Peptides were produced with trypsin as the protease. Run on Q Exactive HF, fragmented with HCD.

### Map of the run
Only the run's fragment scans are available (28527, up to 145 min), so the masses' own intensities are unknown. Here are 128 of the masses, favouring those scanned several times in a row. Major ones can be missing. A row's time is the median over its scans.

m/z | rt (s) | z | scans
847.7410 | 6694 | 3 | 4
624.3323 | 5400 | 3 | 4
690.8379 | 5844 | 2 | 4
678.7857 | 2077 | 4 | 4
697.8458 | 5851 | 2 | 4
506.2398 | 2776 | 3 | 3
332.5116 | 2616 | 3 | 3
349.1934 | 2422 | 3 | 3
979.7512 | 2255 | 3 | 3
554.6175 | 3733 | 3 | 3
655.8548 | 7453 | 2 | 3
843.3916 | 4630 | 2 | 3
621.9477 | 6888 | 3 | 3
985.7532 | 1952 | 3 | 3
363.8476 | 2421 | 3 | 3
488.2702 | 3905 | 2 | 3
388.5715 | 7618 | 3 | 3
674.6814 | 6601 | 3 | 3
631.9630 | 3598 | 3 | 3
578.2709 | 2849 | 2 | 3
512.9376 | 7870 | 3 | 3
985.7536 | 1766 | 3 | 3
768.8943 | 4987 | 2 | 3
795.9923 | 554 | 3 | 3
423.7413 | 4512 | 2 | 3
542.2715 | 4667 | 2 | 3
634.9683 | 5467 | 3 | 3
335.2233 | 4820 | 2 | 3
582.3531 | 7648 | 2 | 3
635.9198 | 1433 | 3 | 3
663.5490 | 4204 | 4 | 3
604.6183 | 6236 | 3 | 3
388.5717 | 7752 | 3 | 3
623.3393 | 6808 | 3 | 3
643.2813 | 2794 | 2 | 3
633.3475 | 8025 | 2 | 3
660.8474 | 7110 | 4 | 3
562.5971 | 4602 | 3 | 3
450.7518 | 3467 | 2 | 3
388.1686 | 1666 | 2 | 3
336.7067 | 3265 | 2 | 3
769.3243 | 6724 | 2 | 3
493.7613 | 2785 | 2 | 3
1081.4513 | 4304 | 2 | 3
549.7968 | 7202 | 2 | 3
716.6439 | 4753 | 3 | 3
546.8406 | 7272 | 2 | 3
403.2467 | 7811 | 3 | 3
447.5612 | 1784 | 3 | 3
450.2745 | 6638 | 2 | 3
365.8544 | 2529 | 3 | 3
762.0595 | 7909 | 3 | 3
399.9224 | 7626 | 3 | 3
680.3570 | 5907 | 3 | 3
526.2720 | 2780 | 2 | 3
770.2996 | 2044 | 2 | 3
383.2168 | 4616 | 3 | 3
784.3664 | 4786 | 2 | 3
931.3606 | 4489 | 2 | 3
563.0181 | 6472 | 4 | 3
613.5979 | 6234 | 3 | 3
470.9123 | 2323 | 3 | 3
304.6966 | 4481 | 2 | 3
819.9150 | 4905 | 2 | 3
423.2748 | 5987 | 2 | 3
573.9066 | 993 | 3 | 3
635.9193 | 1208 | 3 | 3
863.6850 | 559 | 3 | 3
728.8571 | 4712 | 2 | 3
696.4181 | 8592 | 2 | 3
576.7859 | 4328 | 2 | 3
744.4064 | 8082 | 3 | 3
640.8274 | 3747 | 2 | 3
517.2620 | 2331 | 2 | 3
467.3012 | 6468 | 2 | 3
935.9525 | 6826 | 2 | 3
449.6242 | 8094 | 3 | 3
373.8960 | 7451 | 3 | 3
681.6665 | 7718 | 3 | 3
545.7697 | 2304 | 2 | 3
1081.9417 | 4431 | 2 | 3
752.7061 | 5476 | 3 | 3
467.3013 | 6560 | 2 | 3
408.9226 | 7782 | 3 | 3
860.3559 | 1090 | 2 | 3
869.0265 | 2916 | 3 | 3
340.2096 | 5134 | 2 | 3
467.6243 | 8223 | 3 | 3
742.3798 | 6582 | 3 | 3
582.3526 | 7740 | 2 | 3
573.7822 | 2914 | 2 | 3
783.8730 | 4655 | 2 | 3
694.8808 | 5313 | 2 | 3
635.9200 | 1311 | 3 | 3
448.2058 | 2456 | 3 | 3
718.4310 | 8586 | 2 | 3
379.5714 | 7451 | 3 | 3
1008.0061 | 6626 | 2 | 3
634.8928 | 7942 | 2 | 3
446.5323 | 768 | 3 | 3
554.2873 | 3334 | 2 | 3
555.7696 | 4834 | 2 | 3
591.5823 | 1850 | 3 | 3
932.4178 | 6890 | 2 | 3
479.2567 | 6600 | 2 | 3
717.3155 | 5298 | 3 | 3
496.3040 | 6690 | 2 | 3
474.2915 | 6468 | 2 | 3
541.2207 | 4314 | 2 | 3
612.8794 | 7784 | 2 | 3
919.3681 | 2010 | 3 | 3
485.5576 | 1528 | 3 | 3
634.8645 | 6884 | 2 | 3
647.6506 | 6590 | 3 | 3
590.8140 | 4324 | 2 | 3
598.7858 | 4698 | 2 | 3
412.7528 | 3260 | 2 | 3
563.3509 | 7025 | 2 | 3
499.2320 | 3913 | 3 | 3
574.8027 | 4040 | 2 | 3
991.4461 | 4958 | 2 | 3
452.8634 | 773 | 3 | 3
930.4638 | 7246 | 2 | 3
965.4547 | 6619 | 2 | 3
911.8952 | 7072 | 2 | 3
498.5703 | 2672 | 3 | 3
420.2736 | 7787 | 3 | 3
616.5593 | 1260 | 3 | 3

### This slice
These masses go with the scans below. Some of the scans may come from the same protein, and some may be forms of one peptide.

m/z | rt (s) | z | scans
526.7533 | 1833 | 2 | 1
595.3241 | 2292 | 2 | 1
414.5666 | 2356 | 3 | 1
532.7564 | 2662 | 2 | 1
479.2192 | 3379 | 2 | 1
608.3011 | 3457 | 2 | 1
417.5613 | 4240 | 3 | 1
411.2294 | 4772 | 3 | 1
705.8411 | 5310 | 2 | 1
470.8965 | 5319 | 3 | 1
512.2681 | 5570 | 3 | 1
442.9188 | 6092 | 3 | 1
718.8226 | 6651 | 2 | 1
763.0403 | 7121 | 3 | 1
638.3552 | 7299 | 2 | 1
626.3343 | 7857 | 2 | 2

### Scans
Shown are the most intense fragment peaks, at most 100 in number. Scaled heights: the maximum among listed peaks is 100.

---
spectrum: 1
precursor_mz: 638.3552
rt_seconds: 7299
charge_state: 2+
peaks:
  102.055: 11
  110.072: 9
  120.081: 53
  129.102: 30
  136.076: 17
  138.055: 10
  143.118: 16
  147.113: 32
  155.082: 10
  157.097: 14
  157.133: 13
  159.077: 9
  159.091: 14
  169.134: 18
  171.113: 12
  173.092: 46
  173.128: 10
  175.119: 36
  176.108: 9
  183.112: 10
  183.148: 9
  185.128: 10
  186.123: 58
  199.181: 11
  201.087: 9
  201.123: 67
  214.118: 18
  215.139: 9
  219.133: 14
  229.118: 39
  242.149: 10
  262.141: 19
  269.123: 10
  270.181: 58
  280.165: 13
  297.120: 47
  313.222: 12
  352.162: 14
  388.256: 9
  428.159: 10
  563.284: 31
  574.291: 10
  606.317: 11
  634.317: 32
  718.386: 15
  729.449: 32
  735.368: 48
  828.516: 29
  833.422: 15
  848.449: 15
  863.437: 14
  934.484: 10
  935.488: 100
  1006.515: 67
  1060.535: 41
Proposed peptide: VGLASLTAGMLDK
How sure: near certain
Annotated peaks:
y1	147.113
y2	262.141
y5	563.284
y6	634.317
y7	735.368
y8	848.449
y9	935.488
y10	1006.515
b2	157.097
b3	270.181
a2	129.102
internal GLA	242.149

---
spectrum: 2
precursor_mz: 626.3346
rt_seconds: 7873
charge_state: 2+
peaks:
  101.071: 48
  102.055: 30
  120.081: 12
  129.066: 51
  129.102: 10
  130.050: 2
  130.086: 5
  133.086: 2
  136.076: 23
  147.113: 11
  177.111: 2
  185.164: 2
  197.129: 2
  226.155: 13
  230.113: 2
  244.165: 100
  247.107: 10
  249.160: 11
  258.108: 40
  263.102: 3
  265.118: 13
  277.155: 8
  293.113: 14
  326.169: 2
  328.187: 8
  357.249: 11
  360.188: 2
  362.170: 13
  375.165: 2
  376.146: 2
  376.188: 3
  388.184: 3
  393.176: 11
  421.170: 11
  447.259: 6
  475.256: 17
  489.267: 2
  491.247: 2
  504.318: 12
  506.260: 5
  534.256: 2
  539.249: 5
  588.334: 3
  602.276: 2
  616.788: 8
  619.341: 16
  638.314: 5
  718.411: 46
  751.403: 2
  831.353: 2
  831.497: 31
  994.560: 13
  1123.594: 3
Proposed peptide: GAEYIVDFLPK
How sure: near certain
Annotated peaks:
y1	147.113
y2	244.165
y3	357.249
y4	504.318
y5	619.341
y6	718.411
y7	831.497
y8	994.560
y9	1123.594
b2	129.066
b3	258.108
b4	421.170
b5	534.256
y1-H2O	129.102
y1-NH3	130.086
y2-H2O	226.155
y8-NH3++	489.267
a2	101.071
a3	230.113
a4	393.176
a5	506.260
internal YI-CO	249.160
internal DF	263.102
internal EY-CO	265.118
internal YI	277.155
internal EY	293.113
internal IVD	328.187
internal VDF	362.170
internal DFL	376.188
internal IVDF	475.256
internal YIVD	491.247
E immonium	102.055
F immonium	120.081
Y immonium	136.076

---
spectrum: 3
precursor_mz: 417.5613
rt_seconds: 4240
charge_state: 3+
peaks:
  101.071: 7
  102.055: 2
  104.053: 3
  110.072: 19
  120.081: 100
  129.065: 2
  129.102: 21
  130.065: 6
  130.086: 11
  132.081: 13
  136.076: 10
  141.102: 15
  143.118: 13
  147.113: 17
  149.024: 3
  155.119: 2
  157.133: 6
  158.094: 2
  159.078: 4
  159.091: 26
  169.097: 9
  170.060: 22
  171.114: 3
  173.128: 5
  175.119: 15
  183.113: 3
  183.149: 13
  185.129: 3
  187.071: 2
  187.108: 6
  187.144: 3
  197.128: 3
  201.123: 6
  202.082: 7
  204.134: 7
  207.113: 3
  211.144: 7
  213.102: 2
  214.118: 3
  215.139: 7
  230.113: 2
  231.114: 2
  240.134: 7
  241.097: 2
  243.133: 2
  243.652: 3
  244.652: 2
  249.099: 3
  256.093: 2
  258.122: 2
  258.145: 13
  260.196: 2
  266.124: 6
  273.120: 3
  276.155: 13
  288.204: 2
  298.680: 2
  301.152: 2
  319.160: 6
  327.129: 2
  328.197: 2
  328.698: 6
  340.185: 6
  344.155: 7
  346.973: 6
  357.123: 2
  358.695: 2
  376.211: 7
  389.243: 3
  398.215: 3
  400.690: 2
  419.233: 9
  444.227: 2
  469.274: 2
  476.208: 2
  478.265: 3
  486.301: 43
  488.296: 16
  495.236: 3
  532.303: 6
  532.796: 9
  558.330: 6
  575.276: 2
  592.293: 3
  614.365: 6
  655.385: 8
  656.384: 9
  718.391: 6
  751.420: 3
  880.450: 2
Proposed peptide: WALEHQPLTR
How sure: near certain
Annotated peaks:
y1	175.119
y4	486.301
y4++	243.652
y5	614.365
y6	751.420
y6++	376.211
y7	880.450
y9++	532.796
b2	258.122
b5++	319.160
y1-NH3	158.094
y4-NH3	469.274
y5-H2O++	298.680
Q immonium	101.071
E immonium	102.055
H immonium	110.072
W immonium	159.091

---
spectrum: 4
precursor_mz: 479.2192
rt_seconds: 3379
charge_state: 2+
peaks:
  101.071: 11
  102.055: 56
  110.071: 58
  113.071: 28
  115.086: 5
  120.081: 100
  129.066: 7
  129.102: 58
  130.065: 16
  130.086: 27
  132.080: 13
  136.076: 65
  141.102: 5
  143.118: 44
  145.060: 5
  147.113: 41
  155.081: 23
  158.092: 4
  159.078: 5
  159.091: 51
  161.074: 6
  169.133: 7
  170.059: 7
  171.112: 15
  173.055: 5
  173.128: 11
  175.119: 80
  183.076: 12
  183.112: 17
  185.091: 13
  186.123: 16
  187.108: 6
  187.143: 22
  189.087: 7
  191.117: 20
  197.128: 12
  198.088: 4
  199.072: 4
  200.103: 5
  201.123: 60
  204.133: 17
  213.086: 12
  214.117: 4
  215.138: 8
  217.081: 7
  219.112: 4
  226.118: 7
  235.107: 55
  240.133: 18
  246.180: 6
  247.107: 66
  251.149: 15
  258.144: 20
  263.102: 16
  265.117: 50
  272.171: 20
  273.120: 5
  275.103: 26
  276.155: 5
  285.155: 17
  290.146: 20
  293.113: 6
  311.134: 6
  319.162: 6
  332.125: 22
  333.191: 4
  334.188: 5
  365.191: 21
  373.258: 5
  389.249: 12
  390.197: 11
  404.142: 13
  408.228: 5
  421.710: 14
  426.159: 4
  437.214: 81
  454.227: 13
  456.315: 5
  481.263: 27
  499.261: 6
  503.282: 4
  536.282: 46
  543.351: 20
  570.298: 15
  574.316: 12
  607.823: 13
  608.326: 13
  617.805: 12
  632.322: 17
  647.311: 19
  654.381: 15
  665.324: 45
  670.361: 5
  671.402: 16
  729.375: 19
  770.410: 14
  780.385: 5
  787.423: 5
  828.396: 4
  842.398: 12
Proposed peptide: EYEVFDR
How sure: near certain
Annotated peaks:
y1	175.119
y2	290.146
y3	437.214
y4	536.282
y5	665.324
b2	293.113
y1-NH3	158.092
y2-NH3	273.120
y5-H2O	647.311
b2-H2O	275.103
b3-H2O	404.142
a1	102.055
a2	265.117
F immonium	120.081
Y immonium	136.076

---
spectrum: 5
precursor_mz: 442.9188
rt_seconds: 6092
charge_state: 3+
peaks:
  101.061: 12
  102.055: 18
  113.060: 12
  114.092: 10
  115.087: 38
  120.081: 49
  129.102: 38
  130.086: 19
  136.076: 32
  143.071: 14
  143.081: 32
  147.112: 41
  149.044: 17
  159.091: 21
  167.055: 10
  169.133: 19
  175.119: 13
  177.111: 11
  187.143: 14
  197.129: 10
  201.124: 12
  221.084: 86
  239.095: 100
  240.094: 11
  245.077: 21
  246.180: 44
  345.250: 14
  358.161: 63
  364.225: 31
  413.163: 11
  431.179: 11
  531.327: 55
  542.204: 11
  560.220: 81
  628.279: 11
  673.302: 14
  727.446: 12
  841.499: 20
Proposed peptide: AAETLGGPVWVVK
How sure: near certain
Annotated peaks:
y1	147.112
y2	246.180
y3	345.250
y4	531.327
y6	727.446
y6++	364.225
y8	841.499
b2	143.081
y1-H2O	129.102
y1-NH3	130.086
a2	115.087
E immonium	102.055
W immonium	159.091

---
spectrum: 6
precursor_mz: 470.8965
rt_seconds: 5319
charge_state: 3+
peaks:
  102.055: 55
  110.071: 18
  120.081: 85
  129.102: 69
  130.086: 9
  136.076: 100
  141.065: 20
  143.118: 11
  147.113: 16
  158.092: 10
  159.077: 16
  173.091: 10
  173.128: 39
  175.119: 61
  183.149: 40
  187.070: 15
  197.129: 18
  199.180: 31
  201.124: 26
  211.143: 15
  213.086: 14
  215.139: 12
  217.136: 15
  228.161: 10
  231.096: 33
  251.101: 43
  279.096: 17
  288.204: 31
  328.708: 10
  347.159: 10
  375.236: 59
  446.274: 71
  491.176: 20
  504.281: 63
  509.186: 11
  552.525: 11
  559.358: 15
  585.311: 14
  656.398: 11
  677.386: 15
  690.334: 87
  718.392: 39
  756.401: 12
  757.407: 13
Proposed peptide: DYTELVGEESLR
How sure: near certain
Annotated peaks:
y1	175.119
y2	288.204
y3	375.236
y4	504.281
y6	690.334
b2	279.096
b4	509.186
y1-NH3	158.092
b4-H2O	491.176
a2	251.101
E immonium	102.055
Y immonium	136.076

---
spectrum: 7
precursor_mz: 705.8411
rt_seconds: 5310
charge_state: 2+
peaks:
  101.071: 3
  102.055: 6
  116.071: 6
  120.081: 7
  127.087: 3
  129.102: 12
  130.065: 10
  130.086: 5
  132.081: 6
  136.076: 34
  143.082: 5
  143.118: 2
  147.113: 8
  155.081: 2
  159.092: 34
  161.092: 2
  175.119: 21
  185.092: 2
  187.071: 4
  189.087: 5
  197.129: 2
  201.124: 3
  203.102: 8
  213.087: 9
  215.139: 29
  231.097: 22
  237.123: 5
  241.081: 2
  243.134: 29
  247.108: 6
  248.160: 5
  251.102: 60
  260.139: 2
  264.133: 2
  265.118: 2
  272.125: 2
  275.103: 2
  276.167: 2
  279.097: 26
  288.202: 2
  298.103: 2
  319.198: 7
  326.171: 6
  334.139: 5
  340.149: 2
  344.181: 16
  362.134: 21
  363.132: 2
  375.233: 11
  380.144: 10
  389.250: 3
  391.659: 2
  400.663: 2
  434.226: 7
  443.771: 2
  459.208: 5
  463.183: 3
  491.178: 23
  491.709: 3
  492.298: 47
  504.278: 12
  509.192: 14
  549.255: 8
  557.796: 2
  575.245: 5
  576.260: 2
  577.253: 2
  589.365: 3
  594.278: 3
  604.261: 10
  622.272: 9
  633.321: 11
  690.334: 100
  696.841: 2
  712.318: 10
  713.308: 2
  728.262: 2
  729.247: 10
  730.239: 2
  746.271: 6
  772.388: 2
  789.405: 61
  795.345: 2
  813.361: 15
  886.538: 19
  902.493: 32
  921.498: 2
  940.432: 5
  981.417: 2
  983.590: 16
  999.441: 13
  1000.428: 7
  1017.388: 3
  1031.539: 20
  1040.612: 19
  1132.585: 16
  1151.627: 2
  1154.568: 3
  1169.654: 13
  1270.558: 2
Same neutral mass as scan 6, at another charge and at about the same time. The peaks in common include that scan's b2, b4, y1, y2, y3, y4 and y6.
Proposed peptide: DYTELVGEESLR
How sure: near certain
Annotated peaks:
y1	175.119
y2	288.202
y3	375.233
y4	504.278
y5	633.321
y6	690.334
y7	789.405
y8	902.493
y9	1031.539
y10	1132.585
b2	279.097
b3	380.144
b4	509.192
b5	622.272
y7-NH3	772.388
y10-H2O++	557.796
b3-H2O	362.134
b4-H2O	491.178
b5-H2O	604.261
a2	251.102
a5	594.278
prec-H2O++	696.841
internal GE	187.071
internal SL	201.124
internal TE-CO	203.102
internal TE-H2O	213.087
internal EL-CO	215.139
internal TE	231.097
internal YT-CO	237.123
internal EL	243.134
internal YT-H2O	247.108
internal YT	265.118
internal TEL-H2O	326.171
internal TEL	344.181
internal EESL	459.208
E immonium	102.055
Y immonium	136.076

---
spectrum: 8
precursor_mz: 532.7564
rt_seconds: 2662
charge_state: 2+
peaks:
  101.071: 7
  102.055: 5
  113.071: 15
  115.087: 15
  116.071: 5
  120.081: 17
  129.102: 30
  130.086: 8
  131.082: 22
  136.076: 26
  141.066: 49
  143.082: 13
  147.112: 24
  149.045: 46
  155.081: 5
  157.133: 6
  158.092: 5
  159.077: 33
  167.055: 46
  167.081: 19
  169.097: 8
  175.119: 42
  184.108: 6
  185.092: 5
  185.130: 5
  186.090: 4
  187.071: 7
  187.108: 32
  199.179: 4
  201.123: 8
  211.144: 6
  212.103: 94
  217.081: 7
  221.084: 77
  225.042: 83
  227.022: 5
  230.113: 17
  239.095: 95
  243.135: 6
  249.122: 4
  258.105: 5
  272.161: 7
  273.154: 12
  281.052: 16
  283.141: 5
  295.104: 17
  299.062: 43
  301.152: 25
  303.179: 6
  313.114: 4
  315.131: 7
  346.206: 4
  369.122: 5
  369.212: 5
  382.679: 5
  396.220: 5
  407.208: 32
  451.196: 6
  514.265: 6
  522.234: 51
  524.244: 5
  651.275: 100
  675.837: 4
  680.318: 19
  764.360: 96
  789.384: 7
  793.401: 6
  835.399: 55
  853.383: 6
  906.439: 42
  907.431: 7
Proposed peptide: GTAALEDTMR
How sure: near certain
Annotated peaks:
y1	175.119
y3	407.208
y4	522.234
y5	651.275
y6	764.360
y6++	382.679
y7	835.399
y8	906.439
b2	159.077
b3	230.113
b4	301.152
y1-NH3	158.092
b2-H2O	141.066
b3-H2O	212.103
b4-H2O	283.141
b5-H2O	396.220
a2	131.082
a4	273.154
prec-NH3++	524.244
internal AA-CO	115.087
internal AA	143.082
internal AL-CO	157.133
internal AL	185.130
internal DT	217.081
internal LE	243.135
E immonium	102.055

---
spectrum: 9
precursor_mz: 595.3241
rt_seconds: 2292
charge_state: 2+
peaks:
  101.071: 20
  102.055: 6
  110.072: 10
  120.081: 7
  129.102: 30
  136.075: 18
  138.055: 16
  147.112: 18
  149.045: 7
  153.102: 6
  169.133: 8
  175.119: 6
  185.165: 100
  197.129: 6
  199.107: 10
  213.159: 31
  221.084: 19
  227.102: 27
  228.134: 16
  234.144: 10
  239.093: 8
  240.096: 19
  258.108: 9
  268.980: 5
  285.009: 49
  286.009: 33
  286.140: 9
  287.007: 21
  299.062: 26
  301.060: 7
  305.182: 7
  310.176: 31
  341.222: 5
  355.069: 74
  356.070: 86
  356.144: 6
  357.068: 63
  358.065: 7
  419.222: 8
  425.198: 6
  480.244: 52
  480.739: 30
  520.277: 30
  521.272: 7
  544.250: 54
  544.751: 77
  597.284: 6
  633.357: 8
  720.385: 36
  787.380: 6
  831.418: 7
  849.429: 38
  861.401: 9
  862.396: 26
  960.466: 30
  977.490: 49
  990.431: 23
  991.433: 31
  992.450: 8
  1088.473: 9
Proposed peptide: IVQESLTNASK
How sure: near certain
Annotated peaks:
y1	147.112
y2	234.144
y3	305.182
y4	419.222
y5	520.277
y6	633.357
y7	720.385
y8	849.429
y9	977.490
b2	213.159
b3	341.222
y1-H2O	129.102
y8-H2O	831.418
y9-NH3	960.466
y9-H2O++	480.244
y9-NH3++	480.739
a2	185.165
Q immonium	101.071
E immonium	102.055

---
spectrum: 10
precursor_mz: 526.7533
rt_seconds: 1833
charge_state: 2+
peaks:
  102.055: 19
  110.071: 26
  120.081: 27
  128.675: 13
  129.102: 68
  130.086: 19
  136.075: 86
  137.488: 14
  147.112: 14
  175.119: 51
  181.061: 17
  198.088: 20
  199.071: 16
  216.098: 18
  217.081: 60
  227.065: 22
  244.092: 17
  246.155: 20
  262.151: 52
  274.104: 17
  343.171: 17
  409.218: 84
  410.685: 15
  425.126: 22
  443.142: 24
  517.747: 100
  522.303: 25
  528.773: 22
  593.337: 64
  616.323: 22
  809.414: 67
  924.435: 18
Proposed peptide: QDSEALYAR
How sure: near certain
Annotated peaks:
y1	175.119
y2	246.155
y3	409.218
y4	522.303
y5	593.337
y7	809.414
y8	924.435
b2	244.092
b2-NH3	227.065
b4-NH3	443.142
a2	216.098
prec-H2O++	517.747
internal SE-H2O	199.071
internal SE	217.081
E immonium	102.055
Y immonium	136.075

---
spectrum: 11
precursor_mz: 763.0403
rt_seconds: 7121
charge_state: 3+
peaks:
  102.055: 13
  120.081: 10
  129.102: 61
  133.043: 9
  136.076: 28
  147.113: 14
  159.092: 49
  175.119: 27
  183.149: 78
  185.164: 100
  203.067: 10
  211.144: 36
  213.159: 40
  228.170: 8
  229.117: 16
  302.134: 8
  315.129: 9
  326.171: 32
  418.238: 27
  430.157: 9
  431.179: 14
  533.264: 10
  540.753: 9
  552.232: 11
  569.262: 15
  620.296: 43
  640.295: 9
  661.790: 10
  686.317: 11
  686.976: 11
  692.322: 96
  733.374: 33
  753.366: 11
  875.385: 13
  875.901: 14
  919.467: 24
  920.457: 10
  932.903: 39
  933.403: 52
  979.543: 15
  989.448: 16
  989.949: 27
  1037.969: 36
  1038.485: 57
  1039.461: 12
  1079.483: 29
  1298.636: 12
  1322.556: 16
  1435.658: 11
Proposed peptide: VLPLENDAINEC[+57.0215]WLSDKDR
How sure: near certain
Annotated peaks:
y1	175.119
y3	418.238
y4	533.264
y5	620.296
y6	733.374
y7	919.467
y8	1079.483
y10	1322.556
y10++	661.790
y11	1435.658
y15++	932.903
y16++	989.448
y17++	1037.969
y17+++	692.322
b2	213.159
y5-NH3++	302.134
a2	185.164
internal LP-CO	183.149
internal SD	203.067
internal LP	211.144
internal ENDA	430.157
E immonium	102.055
C(cam) immonium	133.043
W immonium	159.092
y15++ iso1	933.403
y16++ iso1	989.949

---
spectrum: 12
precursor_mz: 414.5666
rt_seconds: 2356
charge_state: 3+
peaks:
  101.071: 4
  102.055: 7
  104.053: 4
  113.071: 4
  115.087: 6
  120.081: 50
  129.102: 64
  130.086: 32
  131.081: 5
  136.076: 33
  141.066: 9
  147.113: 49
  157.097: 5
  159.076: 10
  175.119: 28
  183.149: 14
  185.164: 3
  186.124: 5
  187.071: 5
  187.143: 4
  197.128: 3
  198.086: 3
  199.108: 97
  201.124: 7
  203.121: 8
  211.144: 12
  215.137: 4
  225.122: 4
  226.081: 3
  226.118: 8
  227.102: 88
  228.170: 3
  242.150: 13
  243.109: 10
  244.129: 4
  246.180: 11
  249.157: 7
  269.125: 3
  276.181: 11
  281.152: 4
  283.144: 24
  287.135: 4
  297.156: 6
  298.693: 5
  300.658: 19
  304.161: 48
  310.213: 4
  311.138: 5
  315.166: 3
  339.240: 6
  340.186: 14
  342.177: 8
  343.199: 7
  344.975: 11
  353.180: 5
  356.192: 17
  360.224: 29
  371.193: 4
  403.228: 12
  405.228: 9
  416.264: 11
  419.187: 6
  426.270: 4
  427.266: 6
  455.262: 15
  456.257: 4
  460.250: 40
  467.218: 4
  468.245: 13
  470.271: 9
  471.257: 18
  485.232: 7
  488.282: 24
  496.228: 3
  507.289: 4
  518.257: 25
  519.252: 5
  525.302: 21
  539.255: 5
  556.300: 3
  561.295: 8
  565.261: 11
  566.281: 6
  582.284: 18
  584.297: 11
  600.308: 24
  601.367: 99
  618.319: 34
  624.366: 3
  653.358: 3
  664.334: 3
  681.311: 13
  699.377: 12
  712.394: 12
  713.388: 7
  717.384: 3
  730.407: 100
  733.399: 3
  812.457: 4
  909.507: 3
Proposed peptide: ADKPLVGTGVER
How sure: near certain
Annotated peaks:
y1	175.119
y2	304.161
y3	403.228
y4	460.250
y5	561.295
y5++	281.152
y6	618.319
y7	717.384
b2	187.071
b3	315.166
b5	525.302
b6	624.366
y2-NH3	287.135
y6-H2O	600.308
y6-H2O++	300.658
y7-H2O	699.377
y8-H2O	812.457
y9-H2O	909.507
y9-H2O++	455.262
b3-H2O	297.156
b5-H2O	507.289
a2	159.076
internal PLV	310.213
internal KPL	339.240
E immonium	102.055

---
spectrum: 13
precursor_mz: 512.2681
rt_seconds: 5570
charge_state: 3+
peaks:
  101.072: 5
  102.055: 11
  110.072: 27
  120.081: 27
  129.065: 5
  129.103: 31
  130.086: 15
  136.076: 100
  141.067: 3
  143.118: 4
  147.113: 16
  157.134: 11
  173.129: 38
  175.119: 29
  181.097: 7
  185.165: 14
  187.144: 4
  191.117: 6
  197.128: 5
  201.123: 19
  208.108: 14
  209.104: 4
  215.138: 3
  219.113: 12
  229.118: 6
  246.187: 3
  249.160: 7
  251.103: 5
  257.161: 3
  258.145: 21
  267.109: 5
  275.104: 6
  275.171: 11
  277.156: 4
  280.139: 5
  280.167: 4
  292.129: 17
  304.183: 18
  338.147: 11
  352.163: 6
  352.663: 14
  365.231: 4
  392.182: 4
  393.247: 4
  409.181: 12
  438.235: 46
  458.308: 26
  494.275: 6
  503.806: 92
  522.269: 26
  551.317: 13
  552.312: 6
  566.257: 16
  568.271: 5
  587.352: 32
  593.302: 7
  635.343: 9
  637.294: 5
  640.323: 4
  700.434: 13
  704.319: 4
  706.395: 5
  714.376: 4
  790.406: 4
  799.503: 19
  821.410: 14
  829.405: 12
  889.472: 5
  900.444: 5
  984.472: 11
Proposed peptide: LAAHEIADYIYQK
How sure: near certain
Annotated peaks:
y1	147.113
y2	275.171
y3	438.235
y4	551.317
y5	714.376
y6	829.405
y7	900.444
y10++	640.323
b5	522.269
b6	635.343
b7	706.395
b8	821.410
b9	984.472
y1-H2O	129.103
y1-NH3	130.086
y2-H2O	257.161
y2-NH3	258.145
a2	157.134
a5	494.275
internal AAH	280.139
internal AHE	338.147
internal DYI	392.182
internal AAHE	409.181
internal YIYQ	568.271
Q immonium	101.072
E immonium	102.055
H immonium	110.072
Y immonium	136.076

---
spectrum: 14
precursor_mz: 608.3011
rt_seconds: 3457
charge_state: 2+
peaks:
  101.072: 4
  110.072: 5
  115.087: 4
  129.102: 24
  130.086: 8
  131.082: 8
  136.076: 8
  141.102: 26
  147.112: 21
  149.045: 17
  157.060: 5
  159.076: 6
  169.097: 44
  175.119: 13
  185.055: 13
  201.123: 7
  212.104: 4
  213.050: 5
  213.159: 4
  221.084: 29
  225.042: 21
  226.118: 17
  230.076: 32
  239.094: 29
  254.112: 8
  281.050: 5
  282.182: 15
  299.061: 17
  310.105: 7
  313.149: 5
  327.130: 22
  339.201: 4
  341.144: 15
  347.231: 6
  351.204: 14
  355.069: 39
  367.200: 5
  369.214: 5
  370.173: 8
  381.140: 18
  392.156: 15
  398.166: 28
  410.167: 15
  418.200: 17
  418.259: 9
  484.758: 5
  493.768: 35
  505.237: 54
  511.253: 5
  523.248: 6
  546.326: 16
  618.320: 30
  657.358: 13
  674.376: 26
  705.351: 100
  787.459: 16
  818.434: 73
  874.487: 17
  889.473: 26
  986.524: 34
Proposed peptide: DNPALSLSGGER
How sure: near certain
Annotated peaks:
y1	175.119
y4	418.200
y5	505.237
y6	618.320
y7	705.351
y8	818.434
y9	889.473
y10	986.524
y10++	493.768
b2	230.076
b3	327.130
b4	398.166
b5	511.253
y10-H2O++	484.758
b2-NH3	213.050
b3-NH3	310.105
b4-NH3	381.140
a4	370.173
internal PA-CO	141.102
internal PA	169.097
internal LS	201.123
internal NP	212.104
internal PAL	282.182
internal PALS	369.214

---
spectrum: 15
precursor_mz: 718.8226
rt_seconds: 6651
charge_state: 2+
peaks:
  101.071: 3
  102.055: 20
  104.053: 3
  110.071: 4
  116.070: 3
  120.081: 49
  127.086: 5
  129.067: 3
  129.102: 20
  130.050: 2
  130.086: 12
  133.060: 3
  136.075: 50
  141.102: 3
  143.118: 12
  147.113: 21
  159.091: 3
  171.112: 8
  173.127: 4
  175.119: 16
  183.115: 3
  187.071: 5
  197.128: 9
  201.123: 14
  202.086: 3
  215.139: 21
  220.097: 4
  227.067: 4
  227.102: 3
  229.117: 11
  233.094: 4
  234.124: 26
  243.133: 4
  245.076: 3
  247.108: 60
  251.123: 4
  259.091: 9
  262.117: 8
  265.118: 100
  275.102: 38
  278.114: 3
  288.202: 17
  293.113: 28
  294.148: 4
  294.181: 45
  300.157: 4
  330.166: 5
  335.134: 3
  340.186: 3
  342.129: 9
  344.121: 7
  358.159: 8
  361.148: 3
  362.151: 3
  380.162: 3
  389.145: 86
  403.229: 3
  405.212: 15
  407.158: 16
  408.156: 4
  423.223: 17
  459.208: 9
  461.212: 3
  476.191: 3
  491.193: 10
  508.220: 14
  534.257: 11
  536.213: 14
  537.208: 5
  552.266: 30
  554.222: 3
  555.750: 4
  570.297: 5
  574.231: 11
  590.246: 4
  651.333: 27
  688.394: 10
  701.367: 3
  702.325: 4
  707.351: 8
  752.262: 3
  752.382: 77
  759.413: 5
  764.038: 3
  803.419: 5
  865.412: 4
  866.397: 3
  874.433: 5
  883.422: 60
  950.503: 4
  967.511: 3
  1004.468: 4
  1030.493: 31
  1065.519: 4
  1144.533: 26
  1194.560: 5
Proposed peptide: no peptide assigned

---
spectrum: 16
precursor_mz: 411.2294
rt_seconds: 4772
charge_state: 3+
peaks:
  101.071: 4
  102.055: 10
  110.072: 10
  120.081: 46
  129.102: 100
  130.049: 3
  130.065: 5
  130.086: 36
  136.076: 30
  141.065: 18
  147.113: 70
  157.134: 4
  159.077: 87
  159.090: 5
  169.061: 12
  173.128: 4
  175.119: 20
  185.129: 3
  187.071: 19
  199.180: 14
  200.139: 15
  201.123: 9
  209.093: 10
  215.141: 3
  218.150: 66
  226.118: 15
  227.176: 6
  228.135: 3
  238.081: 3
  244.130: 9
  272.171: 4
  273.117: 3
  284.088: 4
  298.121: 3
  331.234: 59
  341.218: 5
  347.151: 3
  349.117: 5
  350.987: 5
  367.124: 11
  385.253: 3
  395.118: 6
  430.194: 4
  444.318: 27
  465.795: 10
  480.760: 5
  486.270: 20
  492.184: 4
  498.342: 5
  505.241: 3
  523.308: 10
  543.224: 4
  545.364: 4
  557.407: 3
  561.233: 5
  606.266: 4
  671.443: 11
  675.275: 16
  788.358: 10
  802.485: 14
Proposed peptide: DADKMNLILAK
How sure: near certain
Annotated peaks:
y1	147.113
y2	218.150
y3	331.234
y4	444.318
y5	557.407
y6	671.443
y7	802.485
y8++	465.795
y9++	523.308
b2	187.071
b4	430.194
b5	561.233
b6	675.275
b7	788.358
y1-H2O	129.102
y1-NH3	130.086
y2-H2O	200.139
y2-NH3	201.123
b2-H2O	169.061
b3-H2O	284.088
b5-H2O	543.224
a2	159.077
internal LA-CO	157.134
internal LA	185.129
internal LI-CO	199.180
internal LI	227.176
internal NL	228.135
internal DK	244.130
internal NLI	341.218

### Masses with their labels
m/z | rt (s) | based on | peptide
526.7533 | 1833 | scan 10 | QDSEALYAR
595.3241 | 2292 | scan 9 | IVQESLTNASK
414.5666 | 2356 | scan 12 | ADKPLVGTGVER
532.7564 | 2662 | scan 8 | GTAALEDTMR
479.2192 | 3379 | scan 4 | EYEVFDR
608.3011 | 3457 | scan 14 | DNPALSLSGGER
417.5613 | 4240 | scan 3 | WALEHQPLTR
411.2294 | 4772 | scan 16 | DADKMNLILAK
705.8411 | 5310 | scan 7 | DYTELVGEESLR
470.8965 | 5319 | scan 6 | DYTELVGEESLR
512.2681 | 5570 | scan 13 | LAAHEIADYIYQK
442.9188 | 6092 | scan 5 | AAETLGGPVWVVK
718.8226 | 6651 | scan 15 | unassigned
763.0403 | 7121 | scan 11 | VLPLENDAINEC[+57.0215]WLSDKDR
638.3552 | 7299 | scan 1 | VGLASLTAGMLDK
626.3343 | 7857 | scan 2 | GAEYIVDFLPK